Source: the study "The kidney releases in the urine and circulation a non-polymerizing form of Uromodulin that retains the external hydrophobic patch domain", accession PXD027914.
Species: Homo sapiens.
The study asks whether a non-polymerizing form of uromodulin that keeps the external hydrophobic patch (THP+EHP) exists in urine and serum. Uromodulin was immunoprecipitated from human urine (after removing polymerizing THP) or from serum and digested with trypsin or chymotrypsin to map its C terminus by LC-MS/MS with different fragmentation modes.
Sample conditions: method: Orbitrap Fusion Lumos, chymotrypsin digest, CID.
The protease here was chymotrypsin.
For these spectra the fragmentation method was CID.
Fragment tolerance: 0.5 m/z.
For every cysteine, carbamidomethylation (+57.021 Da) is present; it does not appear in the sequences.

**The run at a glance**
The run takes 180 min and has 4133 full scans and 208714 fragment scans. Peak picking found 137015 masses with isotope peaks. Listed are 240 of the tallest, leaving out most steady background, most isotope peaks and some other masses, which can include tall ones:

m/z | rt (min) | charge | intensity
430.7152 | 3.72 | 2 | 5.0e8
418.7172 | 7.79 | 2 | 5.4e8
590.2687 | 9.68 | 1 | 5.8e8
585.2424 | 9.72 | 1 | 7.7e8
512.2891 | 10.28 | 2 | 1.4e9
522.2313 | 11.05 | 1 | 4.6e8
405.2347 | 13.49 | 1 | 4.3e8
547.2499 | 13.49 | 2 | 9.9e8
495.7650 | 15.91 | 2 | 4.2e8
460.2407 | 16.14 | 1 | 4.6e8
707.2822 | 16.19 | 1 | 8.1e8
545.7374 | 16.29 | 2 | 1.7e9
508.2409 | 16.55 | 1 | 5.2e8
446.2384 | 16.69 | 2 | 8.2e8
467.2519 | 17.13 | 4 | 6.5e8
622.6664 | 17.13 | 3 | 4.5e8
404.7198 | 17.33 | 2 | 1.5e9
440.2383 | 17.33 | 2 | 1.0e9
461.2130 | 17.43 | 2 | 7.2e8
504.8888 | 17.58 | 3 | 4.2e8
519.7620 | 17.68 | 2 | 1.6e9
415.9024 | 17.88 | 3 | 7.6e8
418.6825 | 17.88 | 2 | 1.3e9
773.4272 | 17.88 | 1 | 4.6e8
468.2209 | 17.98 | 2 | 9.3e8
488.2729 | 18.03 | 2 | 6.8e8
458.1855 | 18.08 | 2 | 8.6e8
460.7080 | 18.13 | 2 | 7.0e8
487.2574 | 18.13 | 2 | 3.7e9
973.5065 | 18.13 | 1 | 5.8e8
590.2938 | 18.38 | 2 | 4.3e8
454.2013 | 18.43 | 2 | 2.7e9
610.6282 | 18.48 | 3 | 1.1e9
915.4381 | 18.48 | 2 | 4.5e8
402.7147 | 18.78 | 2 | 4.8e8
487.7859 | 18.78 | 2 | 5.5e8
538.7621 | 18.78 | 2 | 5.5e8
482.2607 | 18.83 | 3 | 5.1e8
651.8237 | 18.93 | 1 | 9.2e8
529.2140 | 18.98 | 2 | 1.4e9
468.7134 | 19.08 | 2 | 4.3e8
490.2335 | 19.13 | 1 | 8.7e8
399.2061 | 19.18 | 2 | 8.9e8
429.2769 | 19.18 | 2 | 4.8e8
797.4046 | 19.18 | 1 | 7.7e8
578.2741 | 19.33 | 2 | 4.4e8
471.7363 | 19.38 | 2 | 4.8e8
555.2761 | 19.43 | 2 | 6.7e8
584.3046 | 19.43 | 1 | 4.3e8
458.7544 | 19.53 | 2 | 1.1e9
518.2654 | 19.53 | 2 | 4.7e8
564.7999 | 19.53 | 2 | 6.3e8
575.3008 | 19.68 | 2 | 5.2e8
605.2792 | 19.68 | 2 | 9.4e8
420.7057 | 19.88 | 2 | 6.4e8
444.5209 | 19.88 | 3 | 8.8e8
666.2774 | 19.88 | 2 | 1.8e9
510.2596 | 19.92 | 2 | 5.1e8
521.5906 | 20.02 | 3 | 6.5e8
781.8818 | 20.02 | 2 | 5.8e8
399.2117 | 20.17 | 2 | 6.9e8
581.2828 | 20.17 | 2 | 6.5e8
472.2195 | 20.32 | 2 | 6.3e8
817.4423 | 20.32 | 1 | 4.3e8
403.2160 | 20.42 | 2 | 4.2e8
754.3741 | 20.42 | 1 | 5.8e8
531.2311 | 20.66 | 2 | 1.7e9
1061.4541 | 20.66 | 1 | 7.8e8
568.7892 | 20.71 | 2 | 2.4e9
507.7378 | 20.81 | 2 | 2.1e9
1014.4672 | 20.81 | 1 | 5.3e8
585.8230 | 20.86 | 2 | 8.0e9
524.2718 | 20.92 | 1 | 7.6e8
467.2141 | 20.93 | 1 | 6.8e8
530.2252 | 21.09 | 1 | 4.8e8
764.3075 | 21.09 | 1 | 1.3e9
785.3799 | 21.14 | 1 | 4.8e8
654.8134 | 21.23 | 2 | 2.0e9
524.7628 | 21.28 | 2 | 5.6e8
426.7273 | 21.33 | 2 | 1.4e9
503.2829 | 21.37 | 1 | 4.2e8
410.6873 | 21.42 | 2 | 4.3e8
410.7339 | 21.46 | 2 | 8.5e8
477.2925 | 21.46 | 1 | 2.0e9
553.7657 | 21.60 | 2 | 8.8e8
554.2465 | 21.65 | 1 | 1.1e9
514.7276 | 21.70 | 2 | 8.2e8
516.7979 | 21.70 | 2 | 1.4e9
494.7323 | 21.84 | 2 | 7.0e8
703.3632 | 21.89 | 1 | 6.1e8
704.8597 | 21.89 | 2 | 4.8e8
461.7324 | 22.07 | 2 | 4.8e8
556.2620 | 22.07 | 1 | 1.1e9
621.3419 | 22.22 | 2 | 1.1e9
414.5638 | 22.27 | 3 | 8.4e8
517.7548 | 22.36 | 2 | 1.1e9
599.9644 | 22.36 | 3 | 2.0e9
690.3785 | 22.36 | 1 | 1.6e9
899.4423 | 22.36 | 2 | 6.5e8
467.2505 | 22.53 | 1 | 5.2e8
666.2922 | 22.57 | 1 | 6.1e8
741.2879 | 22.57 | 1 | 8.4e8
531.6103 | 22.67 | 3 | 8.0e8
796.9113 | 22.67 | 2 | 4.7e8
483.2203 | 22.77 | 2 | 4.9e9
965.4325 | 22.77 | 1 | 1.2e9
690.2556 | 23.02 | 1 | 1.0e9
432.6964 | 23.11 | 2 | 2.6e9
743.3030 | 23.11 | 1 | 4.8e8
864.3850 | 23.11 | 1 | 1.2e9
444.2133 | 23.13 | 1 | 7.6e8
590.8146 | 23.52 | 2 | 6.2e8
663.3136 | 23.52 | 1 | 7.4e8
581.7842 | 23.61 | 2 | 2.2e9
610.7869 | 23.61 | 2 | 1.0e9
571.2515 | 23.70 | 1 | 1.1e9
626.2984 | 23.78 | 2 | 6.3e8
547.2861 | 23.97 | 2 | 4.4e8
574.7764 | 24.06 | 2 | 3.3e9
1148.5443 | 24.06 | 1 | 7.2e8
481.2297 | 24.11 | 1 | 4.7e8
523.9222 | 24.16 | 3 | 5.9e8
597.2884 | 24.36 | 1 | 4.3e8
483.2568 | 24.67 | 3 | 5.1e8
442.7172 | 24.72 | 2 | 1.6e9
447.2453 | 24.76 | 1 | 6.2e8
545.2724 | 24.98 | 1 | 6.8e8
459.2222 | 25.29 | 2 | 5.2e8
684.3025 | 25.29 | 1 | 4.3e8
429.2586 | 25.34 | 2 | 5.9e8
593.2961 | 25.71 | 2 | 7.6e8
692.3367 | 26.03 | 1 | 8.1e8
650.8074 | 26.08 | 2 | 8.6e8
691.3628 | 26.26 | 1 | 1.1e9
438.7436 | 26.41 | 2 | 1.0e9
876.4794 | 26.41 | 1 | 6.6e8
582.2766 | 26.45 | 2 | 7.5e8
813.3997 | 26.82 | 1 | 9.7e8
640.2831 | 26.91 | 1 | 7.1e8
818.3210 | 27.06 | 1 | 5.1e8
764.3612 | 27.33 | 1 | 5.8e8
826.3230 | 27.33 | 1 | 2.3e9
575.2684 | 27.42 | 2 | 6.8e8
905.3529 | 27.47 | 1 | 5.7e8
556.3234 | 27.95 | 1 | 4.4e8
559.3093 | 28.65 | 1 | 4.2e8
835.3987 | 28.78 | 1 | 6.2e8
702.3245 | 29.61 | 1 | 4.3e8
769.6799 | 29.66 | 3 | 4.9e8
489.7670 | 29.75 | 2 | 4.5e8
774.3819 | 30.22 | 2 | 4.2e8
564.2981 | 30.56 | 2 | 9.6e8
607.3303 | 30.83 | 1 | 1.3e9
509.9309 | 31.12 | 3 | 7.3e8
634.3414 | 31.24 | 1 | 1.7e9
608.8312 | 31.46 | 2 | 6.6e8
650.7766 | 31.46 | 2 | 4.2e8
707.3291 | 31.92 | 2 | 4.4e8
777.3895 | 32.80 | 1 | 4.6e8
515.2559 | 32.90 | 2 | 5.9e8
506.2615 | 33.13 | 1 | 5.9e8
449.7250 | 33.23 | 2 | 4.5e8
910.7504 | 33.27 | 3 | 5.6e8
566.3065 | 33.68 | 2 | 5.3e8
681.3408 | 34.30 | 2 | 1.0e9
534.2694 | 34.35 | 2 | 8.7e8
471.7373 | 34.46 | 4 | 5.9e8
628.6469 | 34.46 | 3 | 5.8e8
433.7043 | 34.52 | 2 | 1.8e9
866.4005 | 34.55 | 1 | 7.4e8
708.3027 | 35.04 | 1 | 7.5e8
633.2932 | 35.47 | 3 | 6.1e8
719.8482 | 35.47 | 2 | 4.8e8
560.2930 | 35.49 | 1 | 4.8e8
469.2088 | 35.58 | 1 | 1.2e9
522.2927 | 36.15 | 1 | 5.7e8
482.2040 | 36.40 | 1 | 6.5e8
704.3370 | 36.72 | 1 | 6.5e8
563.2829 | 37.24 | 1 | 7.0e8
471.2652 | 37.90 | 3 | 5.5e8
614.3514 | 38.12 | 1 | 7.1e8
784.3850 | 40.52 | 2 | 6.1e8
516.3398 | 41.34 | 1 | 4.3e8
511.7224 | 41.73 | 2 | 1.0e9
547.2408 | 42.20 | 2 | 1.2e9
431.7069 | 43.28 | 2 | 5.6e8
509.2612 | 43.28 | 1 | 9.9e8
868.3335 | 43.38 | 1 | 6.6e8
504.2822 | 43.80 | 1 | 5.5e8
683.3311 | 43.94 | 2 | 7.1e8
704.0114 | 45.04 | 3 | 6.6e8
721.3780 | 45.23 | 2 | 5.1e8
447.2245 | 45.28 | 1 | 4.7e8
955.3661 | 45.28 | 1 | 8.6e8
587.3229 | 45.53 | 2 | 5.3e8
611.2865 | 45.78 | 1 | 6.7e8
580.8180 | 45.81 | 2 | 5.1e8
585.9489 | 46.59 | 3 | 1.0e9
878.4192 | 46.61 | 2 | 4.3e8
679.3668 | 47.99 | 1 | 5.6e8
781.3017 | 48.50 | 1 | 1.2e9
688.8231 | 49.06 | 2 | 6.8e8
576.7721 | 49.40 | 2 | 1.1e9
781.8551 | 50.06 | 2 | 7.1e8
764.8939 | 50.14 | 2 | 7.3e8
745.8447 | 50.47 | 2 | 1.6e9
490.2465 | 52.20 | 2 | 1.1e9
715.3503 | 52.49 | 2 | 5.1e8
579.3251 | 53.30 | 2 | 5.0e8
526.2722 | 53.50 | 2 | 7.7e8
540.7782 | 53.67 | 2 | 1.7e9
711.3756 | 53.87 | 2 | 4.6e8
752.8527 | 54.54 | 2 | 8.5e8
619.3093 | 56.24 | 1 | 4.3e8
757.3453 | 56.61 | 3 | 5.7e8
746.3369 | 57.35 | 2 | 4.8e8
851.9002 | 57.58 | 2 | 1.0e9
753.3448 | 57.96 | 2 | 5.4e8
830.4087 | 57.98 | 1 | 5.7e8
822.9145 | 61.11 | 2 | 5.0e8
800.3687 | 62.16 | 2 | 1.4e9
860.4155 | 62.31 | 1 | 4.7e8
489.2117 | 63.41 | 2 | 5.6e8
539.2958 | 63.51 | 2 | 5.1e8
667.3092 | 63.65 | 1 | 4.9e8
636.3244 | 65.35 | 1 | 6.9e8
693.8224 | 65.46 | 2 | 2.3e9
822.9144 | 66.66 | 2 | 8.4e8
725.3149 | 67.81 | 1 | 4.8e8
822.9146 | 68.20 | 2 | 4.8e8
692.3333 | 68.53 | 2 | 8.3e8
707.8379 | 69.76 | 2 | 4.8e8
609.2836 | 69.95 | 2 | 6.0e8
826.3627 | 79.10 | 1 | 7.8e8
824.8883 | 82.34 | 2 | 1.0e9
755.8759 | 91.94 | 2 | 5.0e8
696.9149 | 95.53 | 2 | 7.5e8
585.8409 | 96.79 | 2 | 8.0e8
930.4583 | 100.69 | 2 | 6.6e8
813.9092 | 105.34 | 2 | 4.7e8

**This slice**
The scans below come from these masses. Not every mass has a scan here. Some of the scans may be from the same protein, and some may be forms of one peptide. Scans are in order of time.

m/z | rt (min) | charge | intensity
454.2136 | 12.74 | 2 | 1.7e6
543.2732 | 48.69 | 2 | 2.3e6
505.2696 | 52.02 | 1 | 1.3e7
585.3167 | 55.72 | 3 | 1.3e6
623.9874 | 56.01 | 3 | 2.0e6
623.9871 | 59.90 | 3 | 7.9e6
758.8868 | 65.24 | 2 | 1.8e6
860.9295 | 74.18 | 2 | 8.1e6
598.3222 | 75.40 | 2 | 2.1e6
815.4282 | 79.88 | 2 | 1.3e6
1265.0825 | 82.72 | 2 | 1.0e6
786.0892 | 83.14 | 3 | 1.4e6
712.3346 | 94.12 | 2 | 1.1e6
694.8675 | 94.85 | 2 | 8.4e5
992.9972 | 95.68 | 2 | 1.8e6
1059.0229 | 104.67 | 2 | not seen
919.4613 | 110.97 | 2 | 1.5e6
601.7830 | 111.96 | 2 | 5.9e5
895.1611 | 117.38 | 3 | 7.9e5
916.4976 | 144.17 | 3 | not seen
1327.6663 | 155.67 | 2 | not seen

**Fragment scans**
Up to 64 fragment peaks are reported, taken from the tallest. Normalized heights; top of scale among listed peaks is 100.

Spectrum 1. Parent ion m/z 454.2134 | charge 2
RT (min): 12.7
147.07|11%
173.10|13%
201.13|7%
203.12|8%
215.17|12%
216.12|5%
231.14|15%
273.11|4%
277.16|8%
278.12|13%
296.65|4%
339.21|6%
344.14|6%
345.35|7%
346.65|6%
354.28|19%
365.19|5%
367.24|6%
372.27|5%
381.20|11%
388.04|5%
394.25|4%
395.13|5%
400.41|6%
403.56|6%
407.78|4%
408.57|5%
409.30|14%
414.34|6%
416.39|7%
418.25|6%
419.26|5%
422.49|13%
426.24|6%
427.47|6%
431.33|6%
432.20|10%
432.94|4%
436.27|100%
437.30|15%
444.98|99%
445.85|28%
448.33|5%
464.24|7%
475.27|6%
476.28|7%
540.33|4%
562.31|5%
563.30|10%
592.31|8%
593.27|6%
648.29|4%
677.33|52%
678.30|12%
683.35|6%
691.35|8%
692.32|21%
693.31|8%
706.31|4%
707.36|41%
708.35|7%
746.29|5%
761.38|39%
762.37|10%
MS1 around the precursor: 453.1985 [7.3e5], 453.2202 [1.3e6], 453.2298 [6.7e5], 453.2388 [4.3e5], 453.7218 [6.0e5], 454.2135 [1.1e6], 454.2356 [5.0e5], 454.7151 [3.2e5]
Fragment matches: p-H2O++ = 444.98; b7 = 677.33; y6 = 692.32; y2 = 231.14; b7 13C = 678.30; y5 = 563.30; y4 = 432.20; y6 13C = 693.31; b5 = 476.28; b3 = 216.12
Rank 1: ASGEMNSVL
Assignment confidence: medium
Also possible: nothing close
Protein: Cartilage acidic protein 1 (CRTAC1, Q9NQ79), if the peptide is right

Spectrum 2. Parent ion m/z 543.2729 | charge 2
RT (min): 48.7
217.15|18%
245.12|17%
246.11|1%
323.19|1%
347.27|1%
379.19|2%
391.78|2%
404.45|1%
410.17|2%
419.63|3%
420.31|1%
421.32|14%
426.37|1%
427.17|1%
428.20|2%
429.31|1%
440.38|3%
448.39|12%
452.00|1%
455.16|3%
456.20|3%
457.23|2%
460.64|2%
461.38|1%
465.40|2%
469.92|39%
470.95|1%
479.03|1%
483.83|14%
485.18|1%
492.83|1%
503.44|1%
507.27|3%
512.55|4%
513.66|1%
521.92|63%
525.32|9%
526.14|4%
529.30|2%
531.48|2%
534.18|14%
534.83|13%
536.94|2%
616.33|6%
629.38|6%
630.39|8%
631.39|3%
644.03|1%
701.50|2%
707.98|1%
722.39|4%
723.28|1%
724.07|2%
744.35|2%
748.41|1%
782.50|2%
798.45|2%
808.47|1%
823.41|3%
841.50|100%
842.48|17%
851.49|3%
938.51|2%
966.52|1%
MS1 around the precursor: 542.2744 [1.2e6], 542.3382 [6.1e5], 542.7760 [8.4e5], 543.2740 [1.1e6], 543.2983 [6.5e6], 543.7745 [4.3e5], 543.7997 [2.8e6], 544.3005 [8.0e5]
Fragment matches: y7 = 841.50; y8-H2O++ or b4 = 469.92; a2 = 217.15; y7 13C = 842.48; b2 or y2 = 245.12; p-H2O++ = 534.18; y7++ or b7++ = 421.32; y5 = 616.33
Rank 1: EDPQHHPLL
Assignment confidence: low
Also possible: GGARLGAGGGSPE (very low)
The fragments do not clearly separate these candidates.
Protein: DDB1- and CUL4-associated factor 7 (DCAF7, P61962), if the peptide is right

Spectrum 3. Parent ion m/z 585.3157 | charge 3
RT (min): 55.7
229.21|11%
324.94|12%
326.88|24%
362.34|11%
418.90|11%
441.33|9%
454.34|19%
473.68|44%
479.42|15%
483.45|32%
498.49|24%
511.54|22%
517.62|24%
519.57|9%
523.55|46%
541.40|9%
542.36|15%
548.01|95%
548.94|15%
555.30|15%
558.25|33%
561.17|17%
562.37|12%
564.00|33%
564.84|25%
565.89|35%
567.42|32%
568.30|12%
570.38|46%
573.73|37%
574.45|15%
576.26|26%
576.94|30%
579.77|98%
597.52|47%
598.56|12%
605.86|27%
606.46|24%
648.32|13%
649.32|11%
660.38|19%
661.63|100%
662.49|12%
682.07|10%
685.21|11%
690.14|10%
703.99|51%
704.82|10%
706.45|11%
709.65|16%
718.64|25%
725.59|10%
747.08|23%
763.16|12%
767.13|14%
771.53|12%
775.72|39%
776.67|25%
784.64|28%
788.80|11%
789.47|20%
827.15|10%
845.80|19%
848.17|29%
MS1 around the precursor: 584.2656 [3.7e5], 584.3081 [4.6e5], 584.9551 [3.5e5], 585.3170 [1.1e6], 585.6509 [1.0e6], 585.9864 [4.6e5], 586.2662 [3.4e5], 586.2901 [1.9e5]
Fragment matches: b11++ = 661.63; b9++ = 548.01; b10++ = 597.52; b14++ = 775.72; b8++ = 483.45; b12++ = 718.64; b5++ = 326.88; b13++ = 747.08; y7 = 789.47; y6 = 660.38; y5 = 561.17; b6++ = 362.34; b7++ = 418.90; b6-NH3 = 706.45
Rank 1: RRLPEAIEEVKNGGW
Assignment confidence: high
Also possible: nothing close
Protein: Glyoxylate reductase/hydroxypyruvate reductase (GRHPR, Q9UBQ7)

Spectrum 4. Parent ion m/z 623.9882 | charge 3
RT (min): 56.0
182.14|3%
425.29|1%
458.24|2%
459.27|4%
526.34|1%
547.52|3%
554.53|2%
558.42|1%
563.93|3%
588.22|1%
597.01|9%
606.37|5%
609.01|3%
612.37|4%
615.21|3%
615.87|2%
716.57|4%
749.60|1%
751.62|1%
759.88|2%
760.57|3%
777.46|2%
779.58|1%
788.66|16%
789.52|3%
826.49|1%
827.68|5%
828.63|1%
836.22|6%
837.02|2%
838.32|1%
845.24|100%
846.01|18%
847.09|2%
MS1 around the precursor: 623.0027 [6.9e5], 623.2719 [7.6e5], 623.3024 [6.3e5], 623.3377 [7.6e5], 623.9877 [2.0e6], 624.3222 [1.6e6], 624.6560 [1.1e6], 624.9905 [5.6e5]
Fragment matches: b16++ = 845.24; b15++ = 788.66; y15++ = 827.68; b13++ = 716.57; b11++ = 609.01; y10++ = 547.52; y1 = 182.14; b14++ = 759.88
Rank 1: TN[Deamidated]GVRTFPSVRQSSGLY
Assignment confidence: fairly high
Also possible: nothing close

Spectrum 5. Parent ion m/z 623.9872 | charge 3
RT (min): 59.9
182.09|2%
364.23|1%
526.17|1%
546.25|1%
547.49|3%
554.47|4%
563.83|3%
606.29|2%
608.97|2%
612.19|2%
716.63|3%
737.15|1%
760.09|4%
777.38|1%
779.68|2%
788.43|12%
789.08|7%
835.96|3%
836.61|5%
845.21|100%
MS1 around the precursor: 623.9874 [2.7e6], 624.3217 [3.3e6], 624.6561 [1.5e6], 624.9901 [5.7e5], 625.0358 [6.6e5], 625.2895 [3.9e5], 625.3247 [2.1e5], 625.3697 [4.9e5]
The same precursor as scan 4, but 4 min later. Recurring here: scan 4's b13++, b14++, b15++, b16++, y1 and y10++.
Fragment matches: b16++ = 845.21; b15++ = 788.43; b14++ = 760.09; b13++ = 716.63; b16-H2O++ = 835.96; b16+++ = 563.83; y10++ = 547.49; y1 = 182.09; b7 = 777.38
Rank 1: TN[Deamidated]GVRTFPSVRQSSGLY
Assignment confidence: medium
Also possible: nothing close

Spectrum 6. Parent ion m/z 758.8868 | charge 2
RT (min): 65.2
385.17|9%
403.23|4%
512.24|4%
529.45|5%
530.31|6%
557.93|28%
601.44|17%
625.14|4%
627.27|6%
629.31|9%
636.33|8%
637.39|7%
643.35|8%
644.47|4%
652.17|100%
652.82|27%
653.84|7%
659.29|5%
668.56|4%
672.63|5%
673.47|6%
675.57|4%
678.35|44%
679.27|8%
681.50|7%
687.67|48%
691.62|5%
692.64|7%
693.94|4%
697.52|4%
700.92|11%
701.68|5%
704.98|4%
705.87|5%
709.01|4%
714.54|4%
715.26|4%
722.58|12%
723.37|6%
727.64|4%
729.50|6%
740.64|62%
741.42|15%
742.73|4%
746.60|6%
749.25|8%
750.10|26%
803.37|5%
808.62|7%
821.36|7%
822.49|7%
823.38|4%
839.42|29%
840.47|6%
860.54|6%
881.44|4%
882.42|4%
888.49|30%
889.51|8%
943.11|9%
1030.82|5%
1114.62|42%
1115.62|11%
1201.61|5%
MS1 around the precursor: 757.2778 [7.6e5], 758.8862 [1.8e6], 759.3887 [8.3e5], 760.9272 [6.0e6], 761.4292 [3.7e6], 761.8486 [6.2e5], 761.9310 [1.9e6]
Fragment matches: y12++ = 652.17; y6 = 678.35; y10 = 1114.62; y8 = 888.49; b8 = 839.42; y10++ = 557.93; p-H2O++ = 750.10; y11++ = 601.44; y10 13C = 1115.62; b4-H2O = 385.17; b6 = 629.31; y6 13C = 679.27; y8 13C = 889.51; b8-H2O = 821.36; b8 13C = 840.47; y11 = 1201.61; b4 = 403.23
Rank 1: DVTSPEPLPTNHPL
Assignment confidence: high
Also possible: nothing close
Protein: Glyoxylate reductase/hydroxypyruvate reductase (GRHPR, Q9UBQ7)

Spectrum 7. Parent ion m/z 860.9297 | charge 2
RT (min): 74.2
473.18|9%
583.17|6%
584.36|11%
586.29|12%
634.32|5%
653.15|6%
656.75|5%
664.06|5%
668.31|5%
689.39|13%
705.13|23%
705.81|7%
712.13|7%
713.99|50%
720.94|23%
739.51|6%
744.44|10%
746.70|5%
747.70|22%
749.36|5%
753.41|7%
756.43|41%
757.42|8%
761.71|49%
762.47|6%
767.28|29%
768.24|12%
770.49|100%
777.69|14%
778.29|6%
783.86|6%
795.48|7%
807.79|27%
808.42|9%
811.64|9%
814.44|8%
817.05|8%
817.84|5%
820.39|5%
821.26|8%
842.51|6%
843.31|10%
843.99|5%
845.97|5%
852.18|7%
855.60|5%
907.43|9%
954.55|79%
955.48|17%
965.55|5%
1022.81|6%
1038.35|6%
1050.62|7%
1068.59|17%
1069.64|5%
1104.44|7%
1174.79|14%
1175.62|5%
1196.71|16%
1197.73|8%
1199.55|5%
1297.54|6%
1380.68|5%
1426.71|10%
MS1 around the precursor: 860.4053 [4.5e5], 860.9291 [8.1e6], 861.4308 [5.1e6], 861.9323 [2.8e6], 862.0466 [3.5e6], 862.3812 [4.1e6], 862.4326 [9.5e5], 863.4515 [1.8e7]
Fragment matches: b14++ = 770.49; b9 = 954.55; b13++ = 713.99; b7 = 756.43; y6 = 767.28; y13++ = 747.70; b10 = 1068.59; b9 13C = 955.48; b11 = 1196.71; y6 13C = 768.24; b5 = 584.36; b13 = 1426.71; b7 13C = 757.42; b11 13C = 1197.73; b10-H2O = 1050.62; y5 = 653.15; y12 = 1380.68; y6-H2O = 749.36; b8 = 855.60; y8 = 965.55; b10 13C = 1069.64
Rank 1: INISRGDVVNQDDLY
Assignment confidence: high
Also possible: nothing close
Protein: Glyoxylate reductase/hydroxypyruvate reductase (GRHPR, Q9UBQ7)

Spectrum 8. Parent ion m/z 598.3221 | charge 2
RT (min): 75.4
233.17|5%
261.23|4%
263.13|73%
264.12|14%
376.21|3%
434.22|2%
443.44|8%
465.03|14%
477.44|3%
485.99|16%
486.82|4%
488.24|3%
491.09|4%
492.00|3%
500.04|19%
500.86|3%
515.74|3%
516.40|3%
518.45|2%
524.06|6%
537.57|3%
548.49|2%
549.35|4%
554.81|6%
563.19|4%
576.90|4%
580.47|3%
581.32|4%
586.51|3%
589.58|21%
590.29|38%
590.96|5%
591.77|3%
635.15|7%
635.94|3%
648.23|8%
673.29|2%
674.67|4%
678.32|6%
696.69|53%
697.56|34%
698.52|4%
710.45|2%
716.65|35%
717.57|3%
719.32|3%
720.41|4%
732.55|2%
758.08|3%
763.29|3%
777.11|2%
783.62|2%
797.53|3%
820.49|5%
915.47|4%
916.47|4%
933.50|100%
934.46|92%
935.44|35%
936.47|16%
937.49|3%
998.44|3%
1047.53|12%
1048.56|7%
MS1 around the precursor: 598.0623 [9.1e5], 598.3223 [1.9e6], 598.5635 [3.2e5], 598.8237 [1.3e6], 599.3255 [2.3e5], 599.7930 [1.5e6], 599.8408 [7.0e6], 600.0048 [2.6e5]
Fragment matches: b9 = 933.50; y2 = 263.13; p-NH3++ = 590.29; y9 = 935.44; p-H2O++ = 589.58; y9 13C = 936.47; b6 = 648.23; a2 = 233.17; b8 = 820.49; b9-H2O = 915.47; b2 = 261.23; y7 = 720.41; y3 = 376.21; b7 = 719.32
Rank 1: FISKDGATIPF
Assignment confidence: high
Also possible: nothing close
Protein: Cadherin-related family member 2 (CDHR2, Q9BYE9)

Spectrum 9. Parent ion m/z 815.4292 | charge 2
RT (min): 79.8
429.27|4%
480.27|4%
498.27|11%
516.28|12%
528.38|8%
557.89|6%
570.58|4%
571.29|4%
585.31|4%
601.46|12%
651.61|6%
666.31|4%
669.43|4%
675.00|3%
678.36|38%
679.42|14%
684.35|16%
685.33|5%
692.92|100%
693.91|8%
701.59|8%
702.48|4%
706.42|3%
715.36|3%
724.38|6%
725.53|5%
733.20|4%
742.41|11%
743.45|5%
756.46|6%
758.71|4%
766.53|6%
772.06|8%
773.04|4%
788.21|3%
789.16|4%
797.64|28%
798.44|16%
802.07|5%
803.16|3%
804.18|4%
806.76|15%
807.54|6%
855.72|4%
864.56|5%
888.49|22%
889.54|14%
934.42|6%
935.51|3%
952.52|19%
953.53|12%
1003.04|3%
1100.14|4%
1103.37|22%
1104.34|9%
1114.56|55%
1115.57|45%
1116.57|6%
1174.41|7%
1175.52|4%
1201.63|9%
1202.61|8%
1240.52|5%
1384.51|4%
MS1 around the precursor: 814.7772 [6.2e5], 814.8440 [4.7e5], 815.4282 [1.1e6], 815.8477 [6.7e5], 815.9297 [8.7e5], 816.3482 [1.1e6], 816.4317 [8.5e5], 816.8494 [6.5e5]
Against scan 6, this peptide measures about 113.08 Da heavier. Shared peaks include that scan's y6, y8, y10, y10++, y11 and y11++. Shifted by that mass: that scan's b4 to 516.28 (b5 here), b6 to 742.41 (b7 here), b8 to 952.52 (b9 here).
Fragment matches: y10 = 1114.56; y10 13C = 1115.57; y6 = 678.36; y8 = 888.49; b9 = 952.52; p-H2O++ = 806.76; y6 13C = 679.42; y8 13C = 889.54; y11++ = 601.46; b9 13C = 953.53; b5 = 516.28; b7 = 742.41; b5-H2O = 498.27; y11 = 1201.63; y11 13C = 1202.61; b9-H2O = 934.42; y10++ = 557.89; b7-H2O = 724.38; b7 13C = 743.45; b4 = 429.27; a6 = 585.31; y4 = 480.27; b9-H2O 13C = 935.51
Rank 1: LDVTSPEPLPTNHPL
Assignment confidence: high
Also possible: nothing close
Protein: Glyoxylate reductase/hydroxypyruvate reductase (GRHPR, Q9UBQ7)

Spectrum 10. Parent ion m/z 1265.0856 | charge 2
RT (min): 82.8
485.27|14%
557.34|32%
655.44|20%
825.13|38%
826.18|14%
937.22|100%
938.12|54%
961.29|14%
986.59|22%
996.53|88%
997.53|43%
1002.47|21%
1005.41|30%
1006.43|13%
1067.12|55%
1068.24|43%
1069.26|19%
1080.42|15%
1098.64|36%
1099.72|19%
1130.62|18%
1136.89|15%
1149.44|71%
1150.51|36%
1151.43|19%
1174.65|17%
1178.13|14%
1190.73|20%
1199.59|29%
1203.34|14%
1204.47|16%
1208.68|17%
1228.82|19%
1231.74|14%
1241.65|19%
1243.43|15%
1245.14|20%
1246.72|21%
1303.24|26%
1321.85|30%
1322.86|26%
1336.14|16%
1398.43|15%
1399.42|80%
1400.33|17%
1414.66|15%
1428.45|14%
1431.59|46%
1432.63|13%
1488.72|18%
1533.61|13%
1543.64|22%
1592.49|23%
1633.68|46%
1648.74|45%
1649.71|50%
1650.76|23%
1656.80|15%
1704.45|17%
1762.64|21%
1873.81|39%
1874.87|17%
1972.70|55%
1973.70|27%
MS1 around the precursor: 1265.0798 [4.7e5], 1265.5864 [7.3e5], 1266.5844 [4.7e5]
Fragment matches: b17 = 1972.70; b12 = 1431.59; b14 = 1633.68; y10 = 1098.64; y5 = 557.34; b21++ = 1199.59; b17 13C = 1973.70; b15 = 1762.64; b9 = 1002.47; y10 13C = 1099.72; b10 = 1130.62; y14 = 1656.80; b12-NH3 = 1414.66; y18++ or y10-H2O = 1080.42; b5 = 485.27; b12 13C = 1432.63
Rank 1: ARAADCEVEQWDSDEPIPAKEL
Assignment confidence: high
Also possible: nothing close
Protein: Glyoxylate reductase/hydroxypyruvate reductase (GRHPR, Q9UBQ7)

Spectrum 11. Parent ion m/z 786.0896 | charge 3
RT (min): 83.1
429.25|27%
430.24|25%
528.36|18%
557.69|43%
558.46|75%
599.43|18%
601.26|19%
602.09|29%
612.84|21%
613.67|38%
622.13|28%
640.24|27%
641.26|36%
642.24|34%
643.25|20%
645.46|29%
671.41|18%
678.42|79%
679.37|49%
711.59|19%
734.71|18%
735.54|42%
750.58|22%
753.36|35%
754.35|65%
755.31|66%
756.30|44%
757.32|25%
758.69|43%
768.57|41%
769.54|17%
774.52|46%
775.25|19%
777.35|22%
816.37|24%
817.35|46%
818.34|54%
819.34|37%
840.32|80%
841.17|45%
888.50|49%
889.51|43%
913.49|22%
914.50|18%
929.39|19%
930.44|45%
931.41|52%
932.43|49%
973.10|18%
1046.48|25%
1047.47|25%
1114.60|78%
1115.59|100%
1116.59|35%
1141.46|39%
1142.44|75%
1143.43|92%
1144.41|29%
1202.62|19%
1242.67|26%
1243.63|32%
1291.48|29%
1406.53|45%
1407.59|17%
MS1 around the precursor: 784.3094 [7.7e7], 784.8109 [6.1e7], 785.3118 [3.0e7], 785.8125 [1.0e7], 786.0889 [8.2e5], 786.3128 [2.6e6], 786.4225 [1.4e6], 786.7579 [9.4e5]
Against scan 9, this peptide measures about 726.40 Da heavier. The peaks in common include that scan's y6, y8, y10 and y11++. Shifted by that mass: scan 9's b5 to 1242.67 (b14 here).
Fragment matches: y23++ = 1143.43; b18++ or b10 = 840.32; y6 = 678.42; y10 = 1114.60; y8 = 888.50; b14++ = 622.13; a5 = 429.25; b14 = 1242.67; b14-H2O++ = 612.84; y11++ = 601.26; b6 = 528.36; b16++ = 734.71; b7 = 599.43
Rank 1: ASGKIAAAGLDVTSPEPLPTNHPL
Assignment confidence: fairly high
Also possible: nothing close
Protein: Glyoxylate reductase/hydroxypyruvate reductase (GRHPR, Q9UBQ7)

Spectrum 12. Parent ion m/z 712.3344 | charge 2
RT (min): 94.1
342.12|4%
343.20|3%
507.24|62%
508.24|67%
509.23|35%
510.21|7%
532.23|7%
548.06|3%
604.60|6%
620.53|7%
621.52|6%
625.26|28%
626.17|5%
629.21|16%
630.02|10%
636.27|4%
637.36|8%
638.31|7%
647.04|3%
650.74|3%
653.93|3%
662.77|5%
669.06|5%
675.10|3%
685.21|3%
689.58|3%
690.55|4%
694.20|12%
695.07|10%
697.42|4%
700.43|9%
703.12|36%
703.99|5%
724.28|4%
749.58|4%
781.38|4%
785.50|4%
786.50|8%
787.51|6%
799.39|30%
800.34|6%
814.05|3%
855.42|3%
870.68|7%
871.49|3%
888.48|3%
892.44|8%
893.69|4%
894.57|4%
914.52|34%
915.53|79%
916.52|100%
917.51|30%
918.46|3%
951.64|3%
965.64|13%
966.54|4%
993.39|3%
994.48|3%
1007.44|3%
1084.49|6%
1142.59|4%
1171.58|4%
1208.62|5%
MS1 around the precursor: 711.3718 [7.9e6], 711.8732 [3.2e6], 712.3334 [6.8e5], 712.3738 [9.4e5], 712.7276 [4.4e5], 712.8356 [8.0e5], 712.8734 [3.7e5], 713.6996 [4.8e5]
Fragment matches: p-H2O++ = 703.12; b8 = 799.39; y6 = 625.26; b6 = 629.21; b7 = 700.43; y9 = 892.44; b5 = 532.23; b8 13C = 800.34; b11 = 1084.49; y6 13C = 626.17; b8-H2O = 781.38; b12 = 1171.58; y7 = 724.28; y10 = 1007.44
Rank 1: TVSEDPAVGN[Deamidated]ISSF
Assignment confidence: fairly high
Also possible: nothing close
Protein: Sodium/glucose cotransporter 2 (SLC5A2, P31639)

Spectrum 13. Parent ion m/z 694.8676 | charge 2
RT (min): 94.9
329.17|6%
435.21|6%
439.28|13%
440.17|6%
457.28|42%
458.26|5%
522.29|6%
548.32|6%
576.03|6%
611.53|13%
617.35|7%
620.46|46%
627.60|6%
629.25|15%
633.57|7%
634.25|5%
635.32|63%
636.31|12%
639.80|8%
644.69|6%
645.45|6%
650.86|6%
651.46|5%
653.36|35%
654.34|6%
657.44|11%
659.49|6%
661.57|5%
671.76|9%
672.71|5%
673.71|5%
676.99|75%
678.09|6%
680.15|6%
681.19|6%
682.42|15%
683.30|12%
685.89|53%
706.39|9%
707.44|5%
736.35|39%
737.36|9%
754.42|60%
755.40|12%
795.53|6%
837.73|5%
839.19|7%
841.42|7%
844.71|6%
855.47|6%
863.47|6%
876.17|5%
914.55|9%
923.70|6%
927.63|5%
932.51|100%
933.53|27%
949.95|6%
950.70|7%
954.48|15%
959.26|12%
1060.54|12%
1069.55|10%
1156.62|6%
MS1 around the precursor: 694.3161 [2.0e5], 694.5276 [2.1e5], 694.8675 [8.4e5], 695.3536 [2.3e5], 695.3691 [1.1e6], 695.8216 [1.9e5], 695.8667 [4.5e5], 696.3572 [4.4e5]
Fragment matches: y9 = 932.51; y6 = 635.32; b8 = 754.42; p-H2O++ = 685.89; b5 = 457.28; y7 = 736.35; b7 = 653.36; y9 13C = 933.53; b10 = 954.48; b5-H2O = 439.28; b8 13C = 755.40; y10 = 1060.54; b11 = 1069.55; y9-H2O = 914.55; b9 = 841.42; y6-H2O = 617.35; b7 13C = 654.34; y4 = 435.21; b4 = 329.17; y5 = 548.32; b5 13C = 458.26
Rank 1: AGSIQPVTSLDSTL
Assignment confidence: high
Also possible: nothing close
Protein: Cadherin-related family member 2 (CDHR2, Q9BYE9)

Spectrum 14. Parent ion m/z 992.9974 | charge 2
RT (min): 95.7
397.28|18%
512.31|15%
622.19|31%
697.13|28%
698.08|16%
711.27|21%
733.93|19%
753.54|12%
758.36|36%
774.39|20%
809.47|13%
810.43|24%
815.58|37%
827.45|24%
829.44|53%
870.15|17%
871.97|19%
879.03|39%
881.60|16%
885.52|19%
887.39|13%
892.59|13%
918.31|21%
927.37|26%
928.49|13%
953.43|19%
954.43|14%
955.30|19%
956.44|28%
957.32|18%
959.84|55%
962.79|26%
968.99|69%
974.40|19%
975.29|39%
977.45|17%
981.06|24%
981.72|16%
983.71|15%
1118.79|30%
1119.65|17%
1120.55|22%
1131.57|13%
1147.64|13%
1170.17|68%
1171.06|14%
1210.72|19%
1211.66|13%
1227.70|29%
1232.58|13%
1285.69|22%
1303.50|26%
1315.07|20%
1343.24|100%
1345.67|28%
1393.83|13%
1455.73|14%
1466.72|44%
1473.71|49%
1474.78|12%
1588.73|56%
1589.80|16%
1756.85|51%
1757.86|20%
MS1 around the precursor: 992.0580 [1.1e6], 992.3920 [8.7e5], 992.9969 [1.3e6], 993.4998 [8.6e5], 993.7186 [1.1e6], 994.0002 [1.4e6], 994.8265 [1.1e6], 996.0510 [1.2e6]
Fragment matches: b13 = 1588.73; b15 = 1756.85; b12 = 1473.71; y13 = 1466.72; b15++ = 879.03; y14++ = 815.58; b11 = 1345.67; b15 13C = 1757.86; y13++ = 733.93; y15++ = 871.97; y4 = 397.28; b13 13C = 1589.80; y5 = 512.31; b12-H2O = 1455.73; b9 = 1131.57; b7 = 887.39; b10 = 1232.58; y7 = 753.54; b12 13C = 1474.78
Rank 1: EILYPRDEDTLQDPAPL
Assignment confidence: high
Also possible: nothing close
Protein: Cartilage acidic protein 1 (CRTAC1, Q9NQ79)

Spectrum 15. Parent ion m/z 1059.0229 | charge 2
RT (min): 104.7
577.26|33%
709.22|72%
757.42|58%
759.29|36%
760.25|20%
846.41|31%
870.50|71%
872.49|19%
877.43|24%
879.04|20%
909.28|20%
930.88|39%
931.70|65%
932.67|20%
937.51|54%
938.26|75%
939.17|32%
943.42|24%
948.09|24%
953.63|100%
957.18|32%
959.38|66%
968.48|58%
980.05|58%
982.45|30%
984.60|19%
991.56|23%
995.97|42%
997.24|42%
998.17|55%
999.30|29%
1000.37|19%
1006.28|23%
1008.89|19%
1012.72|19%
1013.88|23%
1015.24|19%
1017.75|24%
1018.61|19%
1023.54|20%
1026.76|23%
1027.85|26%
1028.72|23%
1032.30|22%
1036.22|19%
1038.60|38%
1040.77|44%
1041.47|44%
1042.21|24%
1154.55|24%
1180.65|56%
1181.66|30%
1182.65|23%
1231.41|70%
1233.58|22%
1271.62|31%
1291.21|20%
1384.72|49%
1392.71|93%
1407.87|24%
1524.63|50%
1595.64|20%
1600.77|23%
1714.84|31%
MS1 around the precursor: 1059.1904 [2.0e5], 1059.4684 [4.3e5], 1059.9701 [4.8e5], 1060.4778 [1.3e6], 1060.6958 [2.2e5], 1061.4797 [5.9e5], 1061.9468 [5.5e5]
Fragment matches: y8 = 959.38; b8 = 757.42; b14 = 1384.72; b19++ = 957.18; b13 = 1271.62; y7 = 846.41; b17 = 1714.84; b10 = 943.42; b16 = 1600.77
Rank 1: IGEESVAAGEKSILTDNPTW
Assignment confidence: fairly high
Also possible: nothing close
Protein: Inositol monophosphatase 1 (IMPA1, P29218)

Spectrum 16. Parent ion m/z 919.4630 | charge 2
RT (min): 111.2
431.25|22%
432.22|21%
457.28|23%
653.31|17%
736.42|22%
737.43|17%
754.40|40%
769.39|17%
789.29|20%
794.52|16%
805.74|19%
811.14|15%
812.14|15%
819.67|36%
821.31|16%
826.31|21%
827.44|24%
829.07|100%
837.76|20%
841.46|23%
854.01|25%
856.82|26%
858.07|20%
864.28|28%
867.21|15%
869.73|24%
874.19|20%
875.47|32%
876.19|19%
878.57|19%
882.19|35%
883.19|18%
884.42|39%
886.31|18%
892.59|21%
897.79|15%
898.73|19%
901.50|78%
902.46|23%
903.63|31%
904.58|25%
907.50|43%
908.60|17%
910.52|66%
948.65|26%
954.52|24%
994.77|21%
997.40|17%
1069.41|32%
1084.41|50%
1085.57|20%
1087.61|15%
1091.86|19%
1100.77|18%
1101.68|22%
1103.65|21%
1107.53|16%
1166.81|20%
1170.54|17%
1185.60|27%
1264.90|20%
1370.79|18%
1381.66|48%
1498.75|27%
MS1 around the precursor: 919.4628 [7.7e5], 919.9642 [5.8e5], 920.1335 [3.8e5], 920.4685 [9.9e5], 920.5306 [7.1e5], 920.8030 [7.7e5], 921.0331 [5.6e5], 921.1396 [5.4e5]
Against scan 13, this peptide measures about 449.19 Da heavier. The peaks in common include that scan's b5, b7, b8, b9, b10 and b11. Shifted by that mass: that scan's y4 to 884.42 (y8 here), y5 to 997.40 (y9 here), y6 to 1084.41 (y10 here), y7 to 1185.60 (y11 here), y9 to 1381.66 (y13 here).
Fragment matches: p-H2O++ = 910.52; y10 = 1084.41; y13 = 1381.66; b8 = 754.40; y8 = 884.42; b11 = 1069.41; y11 = 1185.60; b15 = 1498.75; b10 = 954.52; b5 = 457.28; b9 = 841.46; b8-H2O = 736.42; y10 13C = 1085.57; b14 = 1370.79; y7 = 769.39; y9 = 997.40; b7 = 653.31
Rank 1: AGSIQPVTSLDSTLQGTY
Assignment confidence: fairly high
Also possible: nothing close
Protein: Cadherin-related family member 2 (CDHR2, Q9BYE9)

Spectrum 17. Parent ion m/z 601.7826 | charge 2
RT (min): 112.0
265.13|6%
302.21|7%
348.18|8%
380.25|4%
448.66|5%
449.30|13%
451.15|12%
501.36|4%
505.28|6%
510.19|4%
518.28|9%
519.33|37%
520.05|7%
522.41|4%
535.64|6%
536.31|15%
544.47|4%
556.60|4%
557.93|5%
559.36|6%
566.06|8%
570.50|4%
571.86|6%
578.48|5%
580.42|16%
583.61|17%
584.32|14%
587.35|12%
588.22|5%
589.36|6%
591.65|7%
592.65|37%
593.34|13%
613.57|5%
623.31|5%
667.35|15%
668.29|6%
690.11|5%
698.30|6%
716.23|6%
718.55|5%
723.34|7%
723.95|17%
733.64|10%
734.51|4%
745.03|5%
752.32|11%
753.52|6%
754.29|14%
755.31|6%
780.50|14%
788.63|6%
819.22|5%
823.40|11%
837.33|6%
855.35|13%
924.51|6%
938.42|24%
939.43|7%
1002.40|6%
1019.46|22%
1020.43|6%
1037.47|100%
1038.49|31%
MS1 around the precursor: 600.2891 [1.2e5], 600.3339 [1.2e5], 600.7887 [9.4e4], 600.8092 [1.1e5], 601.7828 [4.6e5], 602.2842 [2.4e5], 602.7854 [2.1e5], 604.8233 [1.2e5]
Fragment matches: b10 = 1037.47; p-H2O++ = 592.65; b10 13C = 1038.49; b9 = 938.42; b10-H2O = 1019.46; y5 = 580.42; y6 = 667.35; b5 = 536.31; y7 = 754.29; y8 = 855.35; b4 = 449.30; y4 = 451.15; b7 = 752.32; b8 = 823.40; b5-H2O = 518.28; b3 = 348.18; b9 13C = 939.43; b10-H2O 13C = 1020.43; y8-H2O = 837.33; y6 13C = 668.29; y7 13C = 755.31; y2 = 265.13; y9 = 1002.40; b6 = 623.31; y3 = 380.25
Rank 1: SIFTSSEADVF
Assignment confidence: high
Also possible: nothing close
Protein: Cadherin-related family member 2 (CDHR2, Q9BYE9)

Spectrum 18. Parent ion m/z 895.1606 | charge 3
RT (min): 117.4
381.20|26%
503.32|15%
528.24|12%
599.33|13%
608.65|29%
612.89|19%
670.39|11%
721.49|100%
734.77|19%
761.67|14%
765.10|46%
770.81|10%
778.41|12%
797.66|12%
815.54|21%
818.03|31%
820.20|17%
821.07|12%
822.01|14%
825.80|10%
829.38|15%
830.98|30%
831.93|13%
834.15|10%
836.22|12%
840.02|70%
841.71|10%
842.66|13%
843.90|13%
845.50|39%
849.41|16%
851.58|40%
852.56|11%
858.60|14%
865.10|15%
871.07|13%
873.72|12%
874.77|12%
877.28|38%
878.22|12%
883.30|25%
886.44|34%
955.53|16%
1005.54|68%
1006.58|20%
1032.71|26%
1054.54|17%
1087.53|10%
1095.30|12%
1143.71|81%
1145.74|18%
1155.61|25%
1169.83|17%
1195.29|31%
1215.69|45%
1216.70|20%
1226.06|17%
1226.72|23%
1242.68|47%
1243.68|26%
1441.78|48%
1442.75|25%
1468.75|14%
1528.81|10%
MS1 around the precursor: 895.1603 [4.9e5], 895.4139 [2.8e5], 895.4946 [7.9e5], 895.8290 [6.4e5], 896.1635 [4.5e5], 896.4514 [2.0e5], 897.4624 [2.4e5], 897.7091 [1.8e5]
Against scan 11, this peptide measures about 327.21 Da heavier. Recurring here: scan 11's b7, b14 and b16++. Moved by the same mass, divided by the ion's charge: scan 11's y6 to 1005.54 (y9 here), y8 to 1215.69 (y11 here), y10 to 1441.78 (y13 here), y11++ to 765.10 (y14++ here).
Fragment matches: y13++ = 721.49; b18++ = 840.02; y9 = 1005.54; y13 = 1441.78; b14 = 1242.68; y14++ = 765.10; y11 = 1215.69; b26+++ = 851.58; b25+++ = 818.03; b18-H2O++ = 830.98; b14 13C = 1243.68; b13 = 1155.61; y13 13C = 1442.75; y15++ = 815.54; y9 13C = 1006.58; y11 13C = 1216.70; b14-H2O++ = 612.89; b16++ = 734.77; b24++ = 1169.83; b12 = 1054.54; b11 = 955.53; y16++ = 865.10; y9++ = 503.32; b16 = 1468.75; y25+++ = 842.66; b7 = 599.33; b6 or b12++ = 528.24; b8 = 670.39; y14 = 1528.81
Rank 1: ASGKIAAAGLDVTSPEPLPTNHPLLTL
Assignment confidence: fairly high
Also possible: nothing close
Protein: Glyoxylate reductase/hydroxypyruvate reductase (GRHPR, Q9UBQ7)

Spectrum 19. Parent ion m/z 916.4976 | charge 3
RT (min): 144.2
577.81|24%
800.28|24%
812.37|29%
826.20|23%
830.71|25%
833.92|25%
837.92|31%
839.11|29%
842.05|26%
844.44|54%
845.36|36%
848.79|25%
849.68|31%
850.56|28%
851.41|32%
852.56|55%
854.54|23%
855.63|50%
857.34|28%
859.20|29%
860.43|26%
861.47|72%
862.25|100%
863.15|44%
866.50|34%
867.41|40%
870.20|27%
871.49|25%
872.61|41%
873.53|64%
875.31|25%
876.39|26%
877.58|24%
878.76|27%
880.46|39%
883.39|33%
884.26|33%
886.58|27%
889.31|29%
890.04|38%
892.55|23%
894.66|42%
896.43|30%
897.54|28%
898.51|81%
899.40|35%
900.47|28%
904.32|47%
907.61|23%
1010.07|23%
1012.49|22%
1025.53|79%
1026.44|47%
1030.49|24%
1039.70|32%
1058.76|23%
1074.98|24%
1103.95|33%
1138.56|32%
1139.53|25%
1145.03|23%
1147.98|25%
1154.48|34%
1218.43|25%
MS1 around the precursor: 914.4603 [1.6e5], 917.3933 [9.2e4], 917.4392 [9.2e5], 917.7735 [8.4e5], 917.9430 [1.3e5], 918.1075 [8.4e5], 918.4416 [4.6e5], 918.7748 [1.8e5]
Fragment matches: y8 = 1025.53; b16++ = 861.47; b8 = 855.63; y8 13C = 1026.44; y15++ = 890.04; y9 = 1138.56; y22+++ = 849.68; b22+++ = 812.37; y9 13C = 1139.53; b11++ = 577.81; y14++ = 854.54
Rank 1: SLAQVKDILADVVQKLPEEKTQMY via the M+1 peak
Assignment confidence: fairly high
Also possible: nothing close
Protein: Aldehyde oxidase (AOX1, Q06278)

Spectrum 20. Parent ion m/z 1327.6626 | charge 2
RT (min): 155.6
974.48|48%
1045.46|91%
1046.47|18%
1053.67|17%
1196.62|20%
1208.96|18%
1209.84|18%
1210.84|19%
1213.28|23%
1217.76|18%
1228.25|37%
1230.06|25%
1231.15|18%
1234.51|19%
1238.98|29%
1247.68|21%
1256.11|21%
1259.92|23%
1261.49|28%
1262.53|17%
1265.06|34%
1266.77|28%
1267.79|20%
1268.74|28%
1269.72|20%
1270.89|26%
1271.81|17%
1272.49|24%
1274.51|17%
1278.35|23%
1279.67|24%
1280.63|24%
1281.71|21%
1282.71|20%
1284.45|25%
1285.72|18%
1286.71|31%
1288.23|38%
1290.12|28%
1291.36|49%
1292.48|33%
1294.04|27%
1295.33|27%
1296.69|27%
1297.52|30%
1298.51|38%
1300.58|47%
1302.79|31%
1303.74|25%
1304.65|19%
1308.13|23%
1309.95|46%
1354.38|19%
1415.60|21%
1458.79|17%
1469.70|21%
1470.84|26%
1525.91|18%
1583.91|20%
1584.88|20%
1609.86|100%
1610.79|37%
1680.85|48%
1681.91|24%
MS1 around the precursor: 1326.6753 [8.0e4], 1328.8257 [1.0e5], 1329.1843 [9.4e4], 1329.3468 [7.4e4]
Fragment matches: y17 = 1609.86; b10 = 1045.46; b9 = 974.48; y18 = 1680.85; b13 = 1300.58; y17 13C = 1610.79; y13 = 1297.52; y18 13C = 1681.91; y13-NH3 = 1280.63; y13-H2O = 1279.67; y13-NH3 13C = 1281.71; y12 = 1196.62; b10 13C = 1046.47; b15 = 1458.79
Rank 1: DIDALDPAYAPGTGTPEIAGLTPSQAL
Assignment confidence: low
Also possible: nothing close
Protein: Guanidino acid hydrolase, mitochondrial (AGMAT, Q9BSE5), if the peptide is right

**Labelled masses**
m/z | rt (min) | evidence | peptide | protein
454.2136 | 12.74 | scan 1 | ASGEMNSVL (uncertain) | CRTAC1, if the peptide is right
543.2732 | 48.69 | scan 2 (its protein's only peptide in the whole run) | EDPQHHPLL (uncertain) | DCAF7, if the peptide is right (rests on one peptide)
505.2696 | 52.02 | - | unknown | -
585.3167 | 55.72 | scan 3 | RRLPEAIEEVKNGGW | GRHPR
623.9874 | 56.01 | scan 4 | TN[Deamidated]GVRTFPSVRQSSGLY | -
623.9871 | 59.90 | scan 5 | TN[Deamidated]GVRTFPSVRQSSGLY (uncertain) | -
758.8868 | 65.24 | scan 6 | DVTSPEPLPTNHPL | GRHPR
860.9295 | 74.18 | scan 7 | INISRGDVVNQDDLY | GRHPR
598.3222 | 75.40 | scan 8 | FISKDGATIPF | CDHR2
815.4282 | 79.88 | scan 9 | LDVTSPEPLPTNHPL | GRHPR
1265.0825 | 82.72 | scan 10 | ARAADCEVEQWDSDEPIPAKEL | GRHPR
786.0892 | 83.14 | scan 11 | ASGKIAAAGLDVTSPEPLPTNHPL | GRHPR
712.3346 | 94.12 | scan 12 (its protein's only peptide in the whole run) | TVSEDPAVGN[Deamidated]ISSF | SLC5A2 (rests on one peptide)
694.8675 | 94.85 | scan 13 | AGSIQPVTSLDSTL | CDHR2
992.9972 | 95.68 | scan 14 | EILYPRDEDTLQDPAPL | CRTAC1
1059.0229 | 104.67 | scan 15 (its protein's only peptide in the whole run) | IGEESVAAGEKSILTDNPTW | IMPA1 (rests on one peptide)
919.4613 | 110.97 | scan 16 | AGSIQPVTSLDSTLQGTY | CDHR2
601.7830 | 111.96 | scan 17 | SIFTSSEADVF | CDHR2
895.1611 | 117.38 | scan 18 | ASGKIAAAGLDVTSPEPLPTNHPLLTL | GRHPR
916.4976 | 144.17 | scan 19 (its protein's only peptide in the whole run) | SLAQVKDILADVVQKLPEEKTQMY via the M+1 peak | AOX1 (rests on one peptide)
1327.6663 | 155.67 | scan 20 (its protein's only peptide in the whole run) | DIDALDPAYAPGTGTPEIAGLTPSQAL (uncertain) | AGMAT, if the peptide is right (rests on one peptide)

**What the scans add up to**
- Scans 3, 6, 7, 9, 10, 11 and 18: 7 peptides of Glyoxylate reductase/hydroxypyruvate reductase (GRHPR, Q9UBQ7). These scans cover residues 24-45, 124-138, 241-255 and 259-285 of its 328 residues.
- Scans 8, 13, 16 and 17: 4 peptides of Cadherin-related family member 2 (CDHR2, Q9BYE9). These scans cover residues 973-983 and 988-1016 of its 1310 residues.